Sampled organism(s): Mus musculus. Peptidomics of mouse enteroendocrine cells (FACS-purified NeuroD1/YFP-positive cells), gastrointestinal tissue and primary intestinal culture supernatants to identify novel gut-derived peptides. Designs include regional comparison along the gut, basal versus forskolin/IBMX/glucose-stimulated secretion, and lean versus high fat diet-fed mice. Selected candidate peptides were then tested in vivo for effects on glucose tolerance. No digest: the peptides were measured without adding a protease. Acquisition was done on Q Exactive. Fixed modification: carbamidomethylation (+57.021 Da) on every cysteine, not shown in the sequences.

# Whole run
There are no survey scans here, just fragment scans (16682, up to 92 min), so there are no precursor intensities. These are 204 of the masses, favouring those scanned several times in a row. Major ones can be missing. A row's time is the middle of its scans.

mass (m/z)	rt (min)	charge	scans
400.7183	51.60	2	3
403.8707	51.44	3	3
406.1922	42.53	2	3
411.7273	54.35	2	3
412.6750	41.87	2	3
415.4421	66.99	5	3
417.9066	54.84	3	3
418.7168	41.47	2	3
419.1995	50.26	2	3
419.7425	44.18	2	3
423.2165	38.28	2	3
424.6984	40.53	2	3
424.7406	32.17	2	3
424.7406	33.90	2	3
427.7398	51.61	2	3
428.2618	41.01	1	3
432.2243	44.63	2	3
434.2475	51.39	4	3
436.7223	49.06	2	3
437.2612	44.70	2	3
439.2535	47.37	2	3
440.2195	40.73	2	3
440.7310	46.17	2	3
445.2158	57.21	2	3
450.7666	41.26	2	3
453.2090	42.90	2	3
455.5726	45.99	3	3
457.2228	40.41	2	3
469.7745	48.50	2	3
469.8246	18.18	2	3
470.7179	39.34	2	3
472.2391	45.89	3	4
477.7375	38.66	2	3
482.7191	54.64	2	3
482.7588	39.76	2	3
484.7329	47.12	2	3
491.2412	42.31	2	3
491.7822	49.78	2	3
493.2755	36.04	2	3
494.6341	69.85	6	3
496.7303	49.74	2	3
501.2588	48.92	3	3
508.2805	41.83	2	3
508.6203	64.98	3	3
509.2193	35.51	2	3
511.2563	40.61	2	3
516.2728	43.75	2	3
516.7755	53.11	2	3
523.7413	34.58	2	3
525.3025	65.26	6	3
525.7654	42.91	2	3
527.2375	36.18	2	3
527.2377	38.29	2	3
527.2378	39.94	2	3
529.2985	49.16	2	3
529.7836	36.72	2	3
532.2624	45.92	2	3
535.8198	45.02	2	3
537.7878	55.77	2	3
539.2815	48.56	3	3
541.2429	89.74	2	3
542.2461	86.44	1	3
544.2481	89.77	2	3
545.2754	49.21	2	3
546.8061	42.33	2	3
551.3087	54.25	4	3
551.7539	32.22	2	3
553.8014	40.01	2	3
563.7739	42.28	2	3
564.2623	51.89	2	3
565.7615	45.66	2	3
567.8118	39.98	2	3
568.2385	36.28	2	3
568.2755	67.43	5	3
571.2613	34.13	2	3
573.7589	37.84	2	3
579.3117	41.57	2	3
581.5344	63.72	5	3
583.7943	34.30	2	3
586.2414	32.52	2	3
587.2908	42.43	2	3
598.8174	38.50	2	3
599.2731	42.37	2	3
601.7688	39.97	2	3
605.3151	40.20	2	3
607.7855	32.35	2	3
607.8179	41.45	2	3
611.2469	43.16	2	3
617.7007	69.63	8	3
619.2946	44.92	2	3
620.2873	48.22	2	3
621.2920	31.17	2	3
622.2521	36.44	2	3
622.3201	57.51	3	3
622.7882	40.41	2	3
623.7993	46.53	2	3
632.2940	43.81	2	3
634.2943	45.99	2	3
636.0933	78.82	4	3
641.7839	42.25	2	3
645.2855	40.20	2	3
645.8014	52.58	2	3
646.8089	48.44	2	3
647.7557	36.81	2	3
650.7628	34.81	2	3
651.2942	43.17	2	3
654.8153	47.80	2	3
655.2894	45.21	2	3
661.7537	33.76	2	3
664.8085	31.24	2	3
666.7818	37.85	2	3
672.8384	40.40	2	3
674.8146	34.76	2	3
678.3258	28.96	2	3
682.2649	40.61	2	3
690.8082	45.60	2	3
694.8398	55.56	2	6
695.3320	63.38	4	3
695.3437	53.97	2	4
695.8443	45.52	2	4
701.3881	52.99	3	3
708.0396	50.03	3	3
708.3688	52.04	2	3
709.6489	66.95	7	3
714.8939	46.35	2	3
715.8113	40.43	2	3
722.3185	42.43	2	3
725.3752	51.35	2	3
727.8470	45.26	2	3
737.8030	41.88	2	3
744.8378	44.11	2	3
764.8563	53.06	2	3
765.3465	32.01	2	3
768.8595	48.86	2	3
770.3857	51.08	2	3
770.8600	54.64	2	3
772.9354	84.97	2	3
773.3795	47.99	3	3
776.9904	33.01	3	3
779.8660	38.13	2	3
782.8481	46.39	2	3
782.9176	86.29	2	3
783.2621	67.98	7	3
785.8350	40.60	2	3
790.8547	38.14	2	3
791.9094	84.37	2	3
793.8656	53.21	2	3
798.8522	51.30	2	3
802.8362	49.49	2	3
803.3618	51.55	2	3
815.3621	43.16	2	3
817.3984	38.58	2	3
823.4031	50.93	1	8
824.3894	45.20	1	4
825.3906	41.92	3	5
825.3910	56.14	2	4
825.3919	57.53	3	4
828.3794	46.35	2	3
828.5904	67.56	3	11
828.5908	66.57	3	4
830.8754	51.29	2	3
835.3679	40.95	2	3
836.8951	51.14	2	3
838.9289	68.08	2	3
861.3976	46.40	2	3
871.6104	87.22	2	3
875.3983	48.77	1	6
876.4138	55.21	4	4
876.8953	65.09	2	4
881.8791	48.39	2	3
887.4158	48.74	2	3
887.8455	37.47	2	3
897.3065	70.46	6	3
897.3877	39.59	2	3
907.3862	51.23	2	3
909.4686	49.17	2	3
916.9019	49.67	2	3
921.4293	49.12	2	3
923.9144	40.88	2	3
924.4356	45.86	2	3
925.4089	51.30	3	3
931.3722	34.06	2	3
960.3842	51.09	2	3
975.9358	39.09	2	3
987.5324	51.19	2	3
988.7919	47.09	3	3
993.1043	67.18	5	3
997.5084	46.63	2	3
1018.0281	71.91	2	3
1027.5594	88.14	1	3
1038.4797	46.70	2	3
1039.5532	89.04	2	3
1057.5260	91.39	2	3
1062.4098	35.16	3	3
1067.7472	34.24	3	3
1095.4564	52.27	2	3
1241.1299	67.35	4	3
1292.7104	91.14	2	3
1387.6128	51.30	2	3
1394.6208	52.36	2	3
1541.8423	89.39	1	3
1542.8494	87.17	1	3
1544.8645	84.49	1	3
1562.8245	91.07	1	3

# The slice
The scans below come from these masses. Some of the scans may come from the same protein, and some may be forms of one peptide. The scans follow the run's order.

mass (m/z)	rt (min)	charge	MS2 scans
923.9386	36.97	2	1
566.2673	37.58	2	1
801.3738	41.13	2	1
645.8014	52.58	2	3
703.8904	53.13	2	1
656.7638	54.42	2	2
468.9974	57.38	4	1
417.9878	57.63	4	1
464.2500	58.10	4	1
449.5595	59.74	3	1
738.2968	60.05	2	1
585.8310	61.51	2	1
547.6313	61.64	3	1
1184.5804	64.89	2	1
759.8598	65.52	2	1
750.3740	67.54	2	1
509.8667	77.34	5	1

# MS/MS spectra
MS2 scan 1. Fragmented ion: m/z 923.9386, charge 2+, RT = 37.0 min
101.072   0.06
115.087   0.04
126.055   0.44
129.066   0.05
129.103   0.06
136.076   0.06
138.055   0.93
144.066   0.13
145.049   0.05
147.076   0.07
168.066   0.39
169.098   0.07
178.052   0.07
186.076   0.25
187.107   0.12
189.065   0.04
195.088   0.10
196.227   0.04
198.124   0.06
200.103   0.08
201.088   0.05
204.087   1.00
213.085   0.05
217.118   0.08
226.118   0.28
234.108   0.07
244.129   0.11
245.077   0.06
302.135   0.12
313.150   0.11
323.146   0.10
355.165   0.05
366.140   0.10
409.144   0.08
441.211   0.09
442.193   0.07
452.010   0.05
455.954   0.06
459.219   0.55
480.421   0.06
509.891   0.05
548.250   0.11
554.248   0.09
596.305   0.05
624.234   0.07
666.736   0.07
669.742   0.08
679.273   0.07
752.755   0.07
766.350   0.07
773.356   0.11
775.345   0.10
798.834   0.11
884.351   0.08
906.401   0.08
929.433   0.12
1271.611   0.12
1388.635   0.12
Peak identities: {"immonium Q": 101.07, "y1-H2O+": 129.07, "y1+": 147.08, "b2+": 195.09, "y2+": 234.11, "b3+": 323.15, "y4-H2O+": 441.21, "y4-NH3+": 442.19, "y4+": 459.22, "b5+": 548.25, "y9+": 929.43, "b14+": 1388.64}
Call: GHQPQPATTPTGSQPQSQ
Confidence: 0.90
From: Ataxin-2-like protein (Atxn2l, Q7TQH0)

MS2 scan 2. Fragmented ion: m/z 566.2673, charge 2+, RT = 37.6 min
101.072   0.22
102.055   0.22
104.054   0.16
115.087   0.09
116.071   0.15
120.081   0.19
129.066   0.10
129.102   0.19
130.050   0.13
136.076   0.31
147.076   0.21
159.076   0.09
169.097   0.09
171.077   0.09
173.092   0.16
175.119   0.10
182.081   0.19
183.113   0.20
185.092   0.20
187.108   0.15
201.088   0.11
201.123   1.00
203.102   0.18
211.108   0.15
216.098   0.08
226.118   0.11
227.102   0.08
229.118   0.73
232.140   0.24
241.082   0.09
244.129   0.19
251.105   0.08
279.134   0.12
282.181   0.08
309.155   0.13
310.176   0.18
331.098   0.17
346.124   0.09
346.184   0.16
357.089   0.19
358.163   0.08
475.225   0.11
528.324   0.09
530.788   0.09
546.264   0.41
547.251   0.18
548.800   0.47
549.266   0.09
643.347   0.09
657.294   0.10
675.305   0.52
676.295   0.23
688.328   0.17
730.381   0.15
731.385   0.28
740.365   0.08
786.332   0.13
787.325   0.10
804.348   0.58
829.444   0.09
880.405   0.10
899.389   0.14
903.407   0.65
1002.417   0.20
Peak identities: {"a1+": 102.06, "int EA-CO": 173.09, "y1+": 175.12, "int EA": 201.09, "a2+": 201.12, "b2-H2O+": 211.11, "b2+": 229.12, "y2+": 232.14, "b3-H2O+": 310.18, "y3+": 346.18, "int VEE": 358.16, "y4+": 475.23, "y5+": 546.26, "y6-H2O+": 657.29, "y6+": 675.31, "y7-H2O+": 786.33, "y7-NH3+": 787.33, "y7+": 804.35, "y8+": 903.41}
Call: EVVEEAENGR
Confidence: 0.99
From: Prothymosin alpha (Ptma, P26350)

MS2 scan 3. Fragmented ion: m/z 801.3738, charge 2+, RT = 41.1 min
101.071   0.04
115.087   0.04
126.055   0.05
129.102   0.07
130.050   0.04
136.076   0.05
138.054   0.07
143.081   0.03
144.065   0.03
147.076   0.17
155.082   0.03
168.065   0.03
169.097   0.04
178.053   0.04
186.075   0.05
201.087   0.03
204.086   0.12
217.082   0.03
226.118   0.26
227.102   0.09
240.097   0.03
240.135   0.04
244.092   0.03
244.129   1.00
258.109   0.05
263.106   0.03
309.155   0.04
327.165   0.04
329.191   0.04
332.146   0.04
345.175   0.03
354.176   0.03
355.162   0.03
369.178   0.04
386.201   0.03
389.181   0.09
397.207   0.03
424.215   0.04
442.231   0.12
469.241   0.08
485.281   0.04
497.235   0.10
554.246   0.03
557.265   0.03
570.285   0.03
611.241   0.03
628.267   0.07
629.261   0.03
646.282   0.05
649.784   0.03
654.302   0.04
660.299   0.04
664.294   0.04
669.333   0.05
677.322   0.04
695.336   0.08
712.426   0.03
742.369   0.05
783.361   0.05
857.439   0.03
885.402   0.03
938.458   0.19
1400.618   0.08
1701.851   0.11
Peak identities: {"immonium Q": 101.07, "int AA-CO": 115.09, "y1-NH3+": 130.05, "immonium Y": 136.08, "int AA": 143.08, "y1+": 147.08, "int PA": 169.10, "int AE": 201.09, "y2-H2O+": 226.12, "y2-NH3+": 227.10, "int PAA": 240.14, "y2+": 244.13, "b3-H2O+": 258.11, "y3-H2O+": 327.17, "y3+": 345.18, "b4-H2O+": 355.16, "int PAAE": 369.18, "int PQY": 389.18, "y4-H2O+": 424.22, "y4+": 442.23, "int PAAEQ": 497.24, "y5+": 570.29, "b6-H2O+": 646.28, "b6+": 664.29, "b9-H2O+": 885.40, "y9+": 938.46}
Call: SSTPQYPAAEQPTPQ
Confidence: 0.90
From: Ataxin-2-like protein (Atxn2l, Q7TQH0)

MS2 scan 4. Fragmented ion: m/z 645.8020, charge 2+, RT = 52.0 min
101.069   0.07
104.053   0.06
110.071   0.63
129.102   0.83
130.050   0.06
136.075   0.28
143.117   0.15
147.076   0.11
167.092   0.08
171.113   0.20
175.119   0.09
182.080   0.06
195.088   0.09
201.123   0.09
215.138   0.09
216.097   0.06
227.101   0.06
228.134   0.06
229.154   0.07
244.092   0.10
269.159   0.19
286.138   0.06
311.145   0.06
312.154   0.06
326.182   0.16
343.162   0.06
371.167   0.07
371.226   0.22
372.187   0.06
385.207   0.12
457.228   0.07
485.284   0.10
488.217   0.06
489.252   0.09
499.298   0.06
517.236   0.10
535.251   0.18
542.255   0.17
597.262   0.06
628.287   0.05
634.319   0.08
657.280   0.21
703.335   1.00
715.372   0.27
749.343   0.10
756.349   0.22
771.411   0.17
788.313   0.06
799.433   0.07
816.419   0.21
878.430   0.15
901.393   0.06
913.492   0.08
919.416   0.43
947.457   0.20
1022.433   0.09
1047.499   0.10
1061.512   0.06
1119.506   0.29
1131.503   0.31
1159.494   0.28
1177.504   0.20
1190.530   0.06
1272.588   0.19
Peak identities: {"immonium H": 110.07, "b1+": 130.05, "immonium Y": 136.08, "a3+": 216.10, "b3+": 244.09, "y2+": 269.16, "y3+": 326.18, "b4+": 372.19, "b5-H2O+": 517.24, "b5+": 535.25, "y5+": 542.26, "b6+": 634.32, "y6+": 657.28, "b7+": 749.34, "y7+": 756.35, "y8-H2O+": 901.39, "y8+": 919.42, "b10+": 1022.43, "y9+": 1047.50, "a11+": 1131.50, "b11+": 1159.49}
Call: [Acetyl]-SGGKYVDSEGHL
Confidence: 0.99
From: Caveolin-1 (Cav1, P49817)

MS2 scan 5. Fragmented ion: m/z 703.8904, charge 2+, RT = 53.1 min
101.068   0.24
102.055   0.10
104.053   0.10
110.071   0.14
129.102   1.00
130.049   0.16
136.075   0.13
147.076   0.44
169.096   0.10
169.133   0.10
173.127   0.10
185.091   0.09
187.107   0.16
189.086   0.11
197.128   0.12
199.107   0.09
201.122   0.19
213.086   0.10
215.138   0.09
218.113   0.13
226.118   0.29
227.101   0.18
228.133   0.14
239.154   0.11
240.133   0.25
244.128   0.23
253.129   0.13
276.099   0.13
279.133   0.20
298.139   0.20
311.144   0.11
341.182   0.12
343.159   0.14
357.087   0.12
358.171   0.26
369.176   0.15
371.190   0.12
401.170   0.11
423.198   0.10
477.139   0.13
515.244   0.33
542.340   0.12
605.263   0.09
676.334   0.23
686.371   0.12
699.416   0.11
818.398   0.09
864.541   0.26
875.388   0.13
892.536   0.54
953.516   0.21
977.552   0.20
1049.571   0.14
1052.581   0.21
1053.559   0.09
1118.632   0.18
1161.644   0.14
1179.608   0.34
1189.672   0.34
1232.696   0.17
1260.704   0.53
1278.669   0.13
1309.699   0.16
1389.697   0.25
Peak identities: {"immonium E": 102.06, "y1-NH3+": 130.05, "y1+": 147.08, "y2+": 218.11, "int PEA": 298.14, "int PEAA": 369.18, "y4-NH3+": 401.17, "y5+": 515.24, "b5+": 542.34, "a9+": 864.54, "b9+": 892.54, "b11+": 1118.63, "y12+": 1179.61, "b12+": 1189.67, "b13+": 1260.70, "y13+": 1278.67}
Call: KVASRPGPVPEAAQ
Confidence: 0.99
From: Myosin-14 (Myh14, Q6URW6)

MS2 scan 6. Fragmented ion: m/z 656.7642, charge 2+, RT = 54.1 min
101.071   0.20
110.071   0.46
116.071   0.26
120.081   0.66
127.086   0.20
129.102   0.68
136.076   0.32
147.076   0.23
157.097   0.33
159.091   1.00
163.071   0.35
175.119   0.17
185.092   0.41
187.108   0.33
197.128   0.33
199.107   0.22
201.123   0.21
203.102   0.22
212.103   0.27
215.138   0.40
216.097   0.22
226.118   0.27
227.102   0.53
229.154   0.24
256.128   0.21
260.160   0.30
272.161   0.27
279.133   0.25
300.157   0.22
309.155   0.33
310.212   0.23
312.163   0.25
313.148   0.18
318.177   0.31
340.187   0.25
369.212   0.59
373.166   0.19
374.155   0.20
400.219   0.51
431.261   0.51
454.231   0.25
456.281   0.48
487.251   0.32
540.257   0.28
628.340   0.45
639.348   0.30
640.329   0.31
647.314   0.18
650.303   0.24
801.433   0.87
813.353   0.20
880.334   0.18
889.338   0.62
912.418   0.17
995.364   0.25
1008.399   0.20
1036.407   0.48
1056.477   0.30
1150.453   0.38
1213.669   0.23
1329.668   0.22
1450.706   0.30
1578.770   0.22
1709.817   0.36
Peak identities: {"immonium F": 120.08, "immonium W": 159.09, "y2+": 163.07, "y8-NH3+": 880.33, "b8+": 889.34, "y9-NH3+": 995.36, "b9+": 1036.41, "b10+": 1150.45}
Call: GGWDSRDDFNSG
Confidence: 0.90
From: Eukaryotic translation initiation factor 4H (Eif4h, Q9WUK2)

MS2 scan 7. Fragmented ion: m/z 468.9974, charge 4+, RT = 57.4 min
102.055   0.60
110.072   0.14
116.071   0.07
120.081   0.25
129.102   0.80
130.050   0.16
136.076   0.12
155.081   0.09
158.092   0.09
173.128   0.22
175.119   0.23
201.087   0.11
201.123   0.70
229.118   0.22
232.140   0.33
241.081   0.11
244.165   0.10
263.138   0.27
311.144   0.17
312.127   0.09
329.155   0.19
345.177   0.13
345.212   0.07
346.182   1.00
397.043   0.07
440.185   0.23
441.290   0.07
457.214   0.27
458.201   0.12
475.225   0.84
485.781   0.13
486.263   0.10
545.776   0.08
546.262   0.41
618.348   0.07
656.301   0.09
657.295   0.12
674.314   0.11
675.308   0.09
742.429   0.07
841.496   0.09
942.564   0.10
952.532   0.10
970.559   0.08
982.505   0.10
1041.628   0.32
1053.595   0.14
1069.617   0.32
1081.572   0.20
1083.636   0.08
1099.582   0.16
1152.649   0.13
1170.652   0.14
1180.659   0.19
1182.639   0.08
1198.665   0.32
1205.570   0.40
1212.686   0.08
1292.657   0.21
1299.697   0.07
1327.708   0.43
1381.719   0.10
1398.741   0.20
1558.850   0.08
Against scan 2, this peptide measures about 741.44 Da heavier. The peaks in common include that scan's y1+, y2+, y3+, y4+, y5+ and y6+. Moved by the same mass: scan 2's b2+ to 970.56 (b8+ here).
Peak identities: {"immonium E": 102.06, "y1-NH3+": 158.09, "y1+": 175.12, "int EA": 201.09, "a2+": 201.12, "b2+": 229.12, "y2+": 232.14, "y3-NH3+": 329.16, "y3+": 346.18, "y4-H2O+": 457.21, "y4-NH3+": 458.20, "y4+": 475.23, "b8++": 485.78, "y5+": 546.26, "y6-H2O+": 657.30, "y6+": 675.31, "a8+": 942.56, "b8+": 970.56, "a9+": 1041.63, "b9+": 1069.62, "b10-H2O+": 1180.66, "b10+": 1198.67, "b11+": 1327.71, "b12-NH3+": 1381.72, "b12+": 1398.74}
Call: DLKEKKEVVEEAENGR
Confidence: 0.99
From: Prothymosin alpha (Ptma, P26350)

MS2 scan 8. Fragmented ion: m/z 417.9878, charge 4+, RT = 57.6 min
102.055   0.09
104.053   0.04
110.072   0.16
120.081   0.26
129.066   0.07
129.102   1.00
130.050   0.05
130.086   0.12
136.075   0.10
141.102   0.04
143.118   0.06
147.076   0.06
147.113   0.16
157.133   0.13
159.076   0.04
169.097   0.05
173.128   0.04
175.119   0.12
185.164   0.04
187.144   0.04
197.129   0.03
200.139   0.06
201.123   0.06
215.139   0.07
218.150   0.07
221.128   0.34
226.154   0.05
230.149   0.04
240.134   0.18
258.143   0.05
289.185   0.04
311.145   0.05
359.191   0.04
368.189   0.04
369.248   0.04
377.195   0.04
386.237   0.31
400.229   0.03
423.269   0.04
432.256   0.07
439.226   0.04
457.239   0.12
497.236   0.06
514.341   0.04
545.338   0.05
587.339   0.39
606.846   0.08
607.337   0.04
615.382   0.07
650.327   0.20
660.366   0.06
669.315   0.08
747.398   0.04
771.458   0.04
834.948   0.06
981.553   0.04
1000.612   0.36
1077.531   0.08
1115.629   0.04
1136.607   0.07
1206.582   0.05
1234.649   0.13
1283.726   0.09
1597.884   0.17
Peak identities: {"immonium E": 102.06, "b2+": 129.07, "y1-H2O+": 129.10, "y1-NH3+": 130.09, "y1+": 147.11, "y2-H2O+": 200.14, "y2-NH3+": 201.12, "y2+": 218.15, "int PAA": 240.13, "y3+": 289.19, "int TKE": 359.19, "b4-H2O+": 368.19, "y4+": 386.24, "y15++++": 400.23, "b5-H2O+": 439.23, "b5+": 457.24, "y5+": 514.34, "y11++": 606.85, "b7+": 669.32, "y7+": 771.46, "y9+": 1000.61, "y10+": 1115.63, "y12+": 1283.73, "y15+": 1597.88}
Call: AGEKAPDTKEKKPAAK
Confidence: 0.99
From: Large ribosomal subunit protein eL6 (Rpl6, P47911)

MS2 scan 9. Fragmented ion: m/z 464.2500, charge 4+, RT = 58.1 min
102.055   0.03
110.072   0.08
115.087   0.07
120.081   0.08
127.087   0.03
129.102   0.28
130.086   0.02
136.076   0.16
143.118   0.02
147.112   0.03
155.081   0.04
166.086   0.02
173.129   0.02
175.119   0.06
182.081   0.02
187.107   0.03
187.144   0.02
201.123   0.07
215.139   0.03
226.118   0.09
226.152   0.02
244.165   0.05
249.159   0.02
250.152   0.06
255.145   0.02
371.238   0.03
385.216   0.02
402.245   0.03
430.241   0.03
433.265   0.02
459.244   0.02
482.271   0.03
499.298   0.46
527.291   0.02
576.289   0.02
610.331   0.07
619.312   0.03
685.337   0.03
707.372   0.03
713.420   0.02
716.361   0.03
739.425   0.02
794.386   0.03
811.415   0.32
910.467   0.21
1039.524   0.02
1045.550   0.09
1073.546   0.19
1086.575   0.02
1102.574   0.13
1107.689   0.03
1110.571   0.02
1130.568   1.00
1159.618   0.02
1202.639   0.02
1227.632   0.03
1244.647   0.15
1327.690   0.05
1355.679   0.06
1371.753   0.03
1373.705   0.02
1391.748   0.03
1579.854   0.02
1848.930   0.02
Peak identities: {"int GP-CO": 127.09, "immonium Y": 136.08, "int GP": 155.08, "y1+": 175.12, "int PQ": 226.12, "y4++": 250.15, "y3-NH3+": 385.22, "y3+": 402.25, "y4-NH3+": 482.27, "y4+": 499.30, "y5-NH3+": 610.33, "b7-NH3+": 794.39, "b7+": 811.42, "a9+": 1045.55, "b9+": 1073.55, "a10+": 1102.57, "b10+": 1130.57, "b11+": 1227.63, "a12+": 1327.69, "b12+": 1355.68}
Call: RAPSRQDVYGPQPQVR
Confidence: 0.90
From: Catenin delta-1 (Ctnnd1, P30999)

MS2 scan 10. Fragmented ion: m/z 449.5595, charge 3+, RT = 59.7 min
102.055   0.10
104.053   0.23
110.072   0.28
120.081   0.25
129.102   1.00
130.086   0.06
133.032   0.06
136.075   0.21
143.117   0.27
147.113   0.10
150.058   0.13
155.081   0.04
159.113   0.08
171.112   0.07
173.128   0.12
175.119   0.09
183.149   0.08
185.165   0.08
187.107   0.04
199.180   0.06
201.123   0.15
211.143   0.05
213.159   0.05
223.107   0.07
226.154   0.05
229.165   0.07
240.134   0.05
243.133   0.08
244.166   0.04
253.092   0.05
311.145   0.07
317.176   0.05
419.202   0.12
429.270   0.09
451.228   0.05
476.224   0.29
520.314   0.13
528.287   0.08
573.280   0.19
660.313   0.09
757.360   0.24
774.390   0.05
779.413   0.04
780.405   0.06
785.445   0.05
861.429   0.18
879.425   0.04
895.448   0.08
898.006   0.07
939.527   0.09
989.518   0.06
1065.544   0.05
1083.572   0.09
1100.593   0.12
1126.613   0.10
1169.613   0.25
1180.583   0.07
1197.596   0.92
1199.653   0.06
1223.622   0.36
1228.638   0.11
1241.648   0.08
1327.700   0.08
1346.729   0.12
Peak identities: {"immonium M": 104.05, "immonium F": 120.08, "y1+": 150.06, "b3+": 419.20, "b4+": 476.22, "b5+": 573.28, "y6-NH3+": 660.31, "y7-NH3+": 757.36, "y7+": 774.39, "b8+": 939.53, "b10-H2O+": 1065.54, "b10+": 1083.57, "a11+": 1169.61, "b11-NH3+": 1180.58, "b11+": 1197.60}
Call: FRDGPPLRGSNM
Confidence: 0.99
From: Eukaryotic translation initiation factor 4H (Eif4h, Q9WUK2)

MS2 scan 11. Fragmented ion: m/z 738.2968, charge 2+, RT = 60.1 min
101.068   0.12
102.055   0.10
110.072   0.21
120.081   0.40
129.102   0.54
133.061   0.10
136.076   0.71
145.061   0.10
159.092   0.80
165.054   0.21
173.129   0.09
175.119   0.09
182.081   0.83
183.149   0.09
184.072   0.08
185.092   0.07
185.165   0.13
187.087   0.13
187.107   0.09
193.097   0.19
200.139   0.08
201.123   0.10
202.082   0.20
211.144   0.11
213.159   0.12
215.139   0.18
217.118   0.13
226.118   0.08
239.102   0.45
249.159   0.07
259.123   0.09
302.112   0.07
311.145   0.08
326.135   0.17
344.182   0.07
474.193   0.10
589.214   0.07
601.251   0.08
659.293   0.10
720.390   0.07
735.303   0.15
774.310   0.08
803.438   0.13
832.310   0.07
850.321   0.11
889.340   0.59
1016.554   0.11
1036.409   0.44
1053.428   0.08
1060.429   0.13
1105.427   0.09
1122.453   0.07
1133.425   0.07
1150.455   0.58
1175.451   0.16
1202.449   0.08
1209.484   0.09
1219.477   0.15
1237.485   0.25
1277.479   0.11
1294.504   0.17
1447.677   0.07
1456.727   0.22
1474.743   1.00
Compared with scan 6, the neutral mass is about 163.07 Da heavier. Recurring here: scan 6's b8+, b9+ and b10+. Shifted by that mass: scan 6's y2+ to 326.14 (y3+ here).
Peak identities: {"immonium F": 120.08, "immonium Y": 136.08, "int SG": 145.06, "immonium W": 159.09, "y1+": 182.08, "int NS-H2O": 184.07, "int NS": 202.08, "y2+": 239.10, "int WD": 302.11, "y3+": 326.14, "int DSRD": 474.19, "b6+": 659.29, "b7+": 774.31, "b8+": 889.34, "b9+": 1036.41, "y9+": 1060.43, "a10+": 1122.45, "b10-NH3+": 1133.43, "b10+": 1150.46, "y10+": 1175.45, "a11+": 1209.48, "b11-H2O+": 1219.48, "b11+": 1237.49, "b12-NH3+": 1277.48, "b12+": 1294.50}
Call: GGWDSRDDFNSGY
Confidence: 0.99
From: Eukaryotic translation initiation factor 4H (Eif4h, Q9WUK2)

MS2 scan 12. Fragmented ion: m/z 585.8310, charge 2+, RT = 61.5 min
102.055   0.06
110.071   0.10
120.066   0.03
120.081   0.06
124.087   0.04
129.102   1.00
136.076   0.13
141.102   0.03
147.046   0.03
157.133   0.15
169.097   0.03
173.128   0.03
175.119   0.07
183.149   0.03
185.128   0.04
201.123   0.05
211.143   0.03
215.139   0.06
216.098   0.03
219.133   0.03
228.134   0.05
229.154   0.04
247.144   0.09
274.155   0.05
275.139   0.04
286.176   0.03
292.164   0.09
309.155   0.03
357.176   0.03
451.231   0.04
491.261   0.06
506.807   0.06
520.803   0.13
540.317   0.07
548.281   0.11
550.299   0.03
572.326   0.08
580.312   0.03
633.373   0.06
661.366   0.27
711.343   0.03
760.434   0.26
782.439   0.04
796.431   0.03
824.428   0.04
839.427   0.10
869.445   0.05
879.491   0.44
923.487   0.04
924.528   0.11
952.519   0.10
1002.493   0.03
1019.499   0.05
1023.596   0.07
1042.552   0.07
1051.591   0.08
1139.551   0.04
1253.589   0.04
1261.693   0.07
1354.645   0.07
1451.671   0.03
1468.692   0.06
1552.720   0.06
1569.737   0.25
Peak identities: {"y1-H2O+": 102.06, "immonium H": 110.07, "y1+": 120.07, "immonium Y": 136.08, "y2-H2O+": 215.14, "b2-H2O+": 274.16, "b2-NH3+": 275.14, "b2+": 292.16, "y5+": 540.32, "y7+": 782.44, "y8+": 879.49, "a9+": 1023.60, "y9+": 1042.55, "b9+": 1051.59}
Call: KYPIEHGIIT
Confidence: 0.95
From: Actin, aortic smooth muscle (Acta2, P62737) (or a close relative)

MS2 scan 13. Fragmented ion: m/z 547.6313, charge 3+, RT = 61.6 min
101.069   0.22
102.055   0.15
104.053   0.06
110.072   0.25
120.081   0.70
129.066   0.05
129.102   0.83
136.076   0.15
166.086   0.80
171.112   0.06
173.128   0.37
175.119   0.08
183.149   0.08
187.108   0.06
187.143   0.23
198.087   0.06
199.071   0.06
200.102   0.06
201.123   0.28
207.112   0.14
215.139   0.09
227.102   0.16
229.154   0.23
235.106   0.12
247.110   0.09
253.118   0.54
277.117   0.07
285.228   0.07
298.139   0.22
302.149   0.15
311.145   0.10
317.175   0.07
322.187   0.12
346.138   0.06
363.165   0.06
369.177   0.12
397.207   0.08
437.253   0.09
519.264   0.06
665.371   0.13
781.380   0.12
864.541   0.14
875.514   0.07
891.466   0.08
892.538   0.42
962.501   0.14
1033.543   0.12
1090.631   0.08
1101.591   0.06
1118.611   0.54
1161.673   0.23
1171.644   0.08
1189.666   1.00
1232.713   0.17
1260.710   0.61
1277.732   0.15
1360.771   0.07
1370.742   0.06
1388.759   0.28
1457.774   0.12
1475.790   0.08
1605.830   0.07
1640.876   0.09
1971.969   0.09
Compared with scan 5, this peptide measures about 234.11 Da heavier. Recurring here: that scan's b9+, b12+ and b13+.
Peak identities: {"immonium E": 102.06, "immonium F": 120.08, "y1+": 166.09, "int VA": 171.11, "int AQ": 200.10, "int PE": 227.10, "y2-H2O+": 235.11, "y2+": 253.12, "int PEA": 298.14, "y3-H2O+": 363.17, "int PEAA": 369.18, "int VPEA": 397.21, "a9+": 864.54, "b9-NH3+": 875.51, "b9+": 892.54, "b11-NH3+": 1101.59, "a12+": 1161.67, "b12-H2O+": 1171.64, "b12+": 1189.67, "a13+": 1232.71, "b13+": 1260.71, "a14+": 1360.77, "b14-H2O+": 1370.74, "b14+": 1388.76, "b15-H2O+": 1457.77, "b15+": 1475.79, "prec+": 1640.88}
Call: KVASRPGPVPEAAQSF
Confidence: 0.90
From: Myosin-14 (Myh14, Q6URW6)

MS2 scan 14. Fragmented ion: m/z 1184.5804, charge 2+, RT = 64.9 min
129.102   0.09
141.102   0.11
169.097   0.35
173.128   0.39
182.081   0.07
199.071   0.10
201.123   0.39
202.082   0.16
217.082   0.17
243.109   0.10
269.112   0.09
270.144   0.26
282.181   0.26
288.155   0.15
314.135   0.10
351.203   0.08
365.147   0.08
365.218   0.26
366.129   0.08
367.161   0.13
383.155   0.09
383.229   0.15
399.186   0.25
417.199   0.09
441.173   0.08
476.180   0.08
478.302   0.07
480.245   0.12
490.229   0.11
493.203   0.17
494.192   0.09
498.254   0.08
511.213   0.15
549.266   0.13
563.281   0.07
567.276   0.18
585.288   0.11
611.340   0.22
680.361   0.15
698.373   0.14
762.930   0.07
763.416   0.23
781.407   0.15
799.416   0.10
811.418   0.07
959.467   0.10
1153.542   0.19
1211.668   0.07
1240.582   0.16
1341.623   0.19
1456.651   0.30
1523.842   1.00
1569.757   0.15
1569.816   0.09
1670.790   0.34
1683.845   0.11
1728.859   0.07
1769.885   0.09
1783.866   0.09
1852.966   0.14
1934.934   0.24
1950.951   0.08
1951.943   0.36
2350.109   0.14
Peak identities: {"int PA-CO": 141.10, "int PA": 169.10, "a2+": 173.13, "y1+": 182.08, "int SE-H2O": 199.07, "b2+": 201.12, "int NS": 202.08, "int SE": 217.08, "int QN": 243.11, "y2+": 269.11, "b3-H2O+": 270.14, "int PAL": 282.18, "b3+": 288.16, "int SEP": 314.14, "y3-H2O+": 365.15, "y3-NH3+": 366.13, "y3+": 383.16, "int PALT": 383.23, "b4-H2O+": 399.19, "b4+": 417.20, "y4-H2O+": 493.20, "y4-NH3+": 494.19, "y4+": 511.21, "b6-H2O+": 567.28, "b6+": 585.29, "int PALTLD": 611.34, "b7-H2O+": 680.36, "b7+": 698.37, "b8-H2O+": 781.41, "b8+": 799.42, "y10+": 1153.54, "y11+": 1240.58, "y12+": 1341.62, "y13+": 1456.65, "y15+": 1670.79, "y16+": 1783.87, "y18-NH3+": 1934.93, "y18+": 1951.94}
Call: SLSEPALTLDTSGKNLTEQNSY
Confidence: 0.99
From: Constitutive coactivator of PPAR-gamma-like protein 1 (FAM120A, Q6A0A9)

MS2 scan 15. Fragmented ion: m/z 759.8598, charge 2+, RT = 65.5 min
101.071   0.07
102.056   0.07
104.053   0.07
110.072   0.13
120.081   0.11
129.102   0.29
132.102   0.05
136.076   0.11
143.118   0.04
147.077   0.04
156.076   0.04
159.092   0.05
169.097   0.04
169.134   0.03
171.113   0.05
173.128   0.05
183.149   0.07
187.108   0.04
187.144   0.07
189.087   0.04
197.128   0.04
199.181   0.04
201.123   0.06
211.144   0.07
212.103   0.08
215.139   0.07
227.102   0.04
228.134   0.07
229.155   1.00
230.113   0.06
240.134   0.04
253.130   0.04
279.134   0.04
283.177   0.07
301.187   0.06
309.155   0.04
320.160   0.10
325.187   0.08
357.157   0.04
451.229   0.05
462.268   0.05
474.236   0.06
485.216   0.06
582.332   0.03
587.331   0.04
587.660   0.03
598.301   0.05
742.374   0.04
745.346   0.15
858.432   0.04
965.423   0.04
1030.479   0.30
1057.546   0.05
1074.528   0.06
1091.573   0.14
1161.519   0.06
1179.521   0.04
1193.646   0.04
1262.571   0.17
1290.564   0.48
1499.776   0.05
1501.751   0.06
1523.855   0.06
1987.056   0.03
Peak identities: {"immonium E": 102.06, "immonium M": 104.05, "y1+": 132.10, "int LG-CO": 143.12, "int LG": 171.11, "a2+": 187.14, "b2-H2O+": 197.13, "y2-H2O+": 211.14, "b2+": 215.14, "int EP": 227.10, "y2+": 229.16, "b7+": 745.35, "b8+": 858.43, "b10+": 1030.48, "b11+": 1161.52, "a12+": 1262.57, "b12+": 1290.56}
Call: TLDRSGDLGDMEPL
Confidence: 0.99
From: Catenin delta-1 (Ctnnd1, P30999)

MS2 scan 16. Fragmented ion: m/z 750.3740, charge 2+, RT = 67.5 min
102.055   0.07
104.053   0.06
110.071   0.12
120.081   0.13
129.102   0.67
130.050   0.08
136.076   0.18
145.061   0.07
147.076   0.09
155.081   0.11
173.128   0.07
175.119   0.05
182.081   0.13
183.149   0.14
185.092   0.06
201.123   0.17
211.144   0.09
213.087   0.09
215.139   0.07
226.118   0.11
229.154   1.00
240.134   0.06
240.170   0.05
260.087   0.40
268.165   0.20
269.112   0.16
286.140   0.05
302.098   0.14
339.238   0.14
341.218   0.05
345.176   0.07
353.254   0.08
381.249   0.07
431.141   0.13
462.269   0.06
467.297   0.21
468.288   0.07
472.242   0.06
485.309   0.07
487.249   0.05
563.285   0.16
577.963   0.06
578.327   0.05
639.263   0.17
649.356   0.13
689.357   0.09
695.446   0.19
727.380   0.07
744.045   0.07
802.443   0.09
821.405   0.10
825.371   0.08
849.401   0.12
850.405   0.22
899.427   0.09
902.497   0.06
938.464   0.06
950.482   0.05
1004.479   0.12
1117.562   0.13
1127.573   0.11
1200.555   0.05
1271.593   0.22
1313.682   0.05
Peak identities: {"immonium E": 102.06, "immonium M": 104.05, "b2+": 145.06, "y2-H2O+": 211.14, "int GAP": 226.12, "y2+": 229.15, "b3+": 260.09, "int GDL": 286.14, "int PLK": 339.24, "int PLKGA": 467.30, "y5+": 485.31, "y7+": 695.45, "y11+": 1127.57, "b12+": 1200.56, "b13+": 1271.59}
Call: SGDLGDMEPLKGAPL
Confidence: 0.99
From: Catenin delta-1 (Ctnnd1, P30999)

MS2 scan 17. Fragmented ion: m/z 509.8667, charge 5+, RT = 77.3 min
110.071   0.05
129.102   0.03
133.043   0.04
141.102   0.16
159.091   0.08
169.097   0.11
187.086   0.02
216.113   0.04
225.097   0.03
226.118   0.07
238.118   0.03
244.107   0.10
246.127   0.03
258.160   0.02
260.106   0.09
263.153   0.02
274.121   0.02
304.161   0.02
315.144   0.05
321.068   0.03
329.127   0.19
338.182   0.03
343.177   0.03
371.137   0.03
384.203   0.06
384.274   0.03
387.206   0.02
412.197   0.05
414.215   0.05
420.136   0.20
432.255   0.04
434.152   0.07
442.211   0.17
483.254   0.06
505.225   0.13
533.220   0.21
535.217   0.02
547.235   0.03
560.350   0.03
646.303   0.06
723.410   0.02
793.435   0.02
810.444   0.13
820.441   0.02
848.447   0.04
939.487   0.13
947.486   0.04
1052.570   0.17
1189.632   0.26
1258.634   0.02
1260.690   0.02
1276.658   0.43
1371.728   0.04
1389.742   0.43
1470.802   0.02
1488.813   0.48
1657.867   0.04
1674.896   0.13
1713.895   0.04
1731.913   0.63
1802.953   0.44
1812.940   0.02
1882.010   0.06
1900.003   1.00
Peak identities: {"immonium H": 110.07, "immonium C(cam)": 133.04, "int PA-CO": 141.10, "immonium W": 159.09, "int PA": 169.10, "int GW-CO": 216.11, "int SH": 225.10, "int PAG": 226.12, "int GW": 244.11, "int CL-CO": 246.13, "b2+": 260.11, "int CL": 274.12, "y2+": 304.16, "int AGW": 315.14, "int CC": 321.07, "int LSH": 338.18, "int GWV": 343.18, "int CLL": 387.21, "int PAGW": 412.20, "int AGWV": 414.22, "b3+": 420.14, "y3+": 432.26, "int CCL": 434.15, "a4+": 505.23, "b4+": 533.22, "int CCLL": 547.24, "y4+": 560.35, "b5+": 646.30, "y5+": 723.41, "y6+": 810.44, "y7+": 939.49, "y8+": 1052.57, "y9+": 1189.63, "y10+": 1276.66, "y11-H2O+": 1371.73, "y11+": 1389.74, "y12-H2O+": 1470.80, "y12+": 1488.81, "y13-NH3+": 1657.87, "y13+": 1674.90, "y14-H2O+": 1713.90, "y14+": 1731.91, "y15+": 1802.95, "y16+": 1900.00}
Call: VCCLLPAGWVLSHLESYKKRE
Confidence: 0.99
From: Cytochrome c oxidase subunit 8A, mitochondrial (Cox8a, Q64445)

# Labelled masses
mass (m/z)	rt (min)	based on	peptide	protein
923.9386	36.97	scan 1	GHQPQPATTPTGSQPQSQ	Atxn2l
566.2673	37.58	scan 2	EVVEEAENGR	Ptma
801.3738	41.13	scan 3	SSTPQYPAAEQPTPQ	Atxn2l
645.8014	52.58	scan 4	[Acetyl]-SGGKYVDSEGHL	Cav1
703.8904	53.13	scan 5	KVASRPGPVPEAAQ	Myh14
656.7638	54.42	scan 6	GGWDSRDDFNSG	Eif4h
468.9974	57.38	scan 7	DLKEKKEVVEEAENGR	Ptma
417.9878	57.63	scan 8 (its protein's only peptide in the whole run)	AGEKAPDTKEKKPAAK	Rpl6 (rests on one peptide)
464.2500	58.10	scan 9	RAPSRQDVYGPQPQVR	Ctnnd1
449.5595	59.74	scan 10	FRDGPPLRGSNM	Eif4h
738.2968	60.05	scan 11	GGWDSRDDFNSGY	Eif4h
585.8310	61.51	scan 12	KYPIEHGIIT	Acta2 (or a close relative)
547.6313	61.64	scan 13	KVASRPGPVPEAAQSF	Myh14
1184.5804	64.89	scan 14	SLSEPALTLDTSGKNLTEQNSY	FAM120A
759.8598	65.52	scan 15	TLDRSGDLGDMEPL	Ctnnd1
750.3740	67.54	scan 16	SGDLGDMEPLKGAPL	Ctnnd1
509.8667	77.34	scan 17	VCCLLPAGWVLSHLESYKKRE	Cox8a

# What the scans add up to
- Scans 1 and 3: 2 peptides of Ataxin-2-like protein (Atxn2l, Q7TQH0). These scans cover residues 841-855 and 874-891 of its 1049 residues.
- Scans 2 and 7: 2 peptides of Prothymosin alpha (Ptma, P26350). These scans cover residues 16-31 of its 111 residues.
- Scans 5 and 13: 2 peptides of Myosin-14 (Myh14, Q6URW6). These scans cover residues 12-27 of its 2000 residues.
- Scans 6, 10 and 11: 3 peptides of Eukaryotic translation initiation factor 4H (Eif4h, Q9WUK2). These scans cover residues 146-158 and 184-195 of its 248 residues.
- Scans 9, 15 and 16: 3 peptides of Catenin delta-1 (Ctnnd1, P30999). These scans cover residues 249-264 and 916-934 of its 938 residues.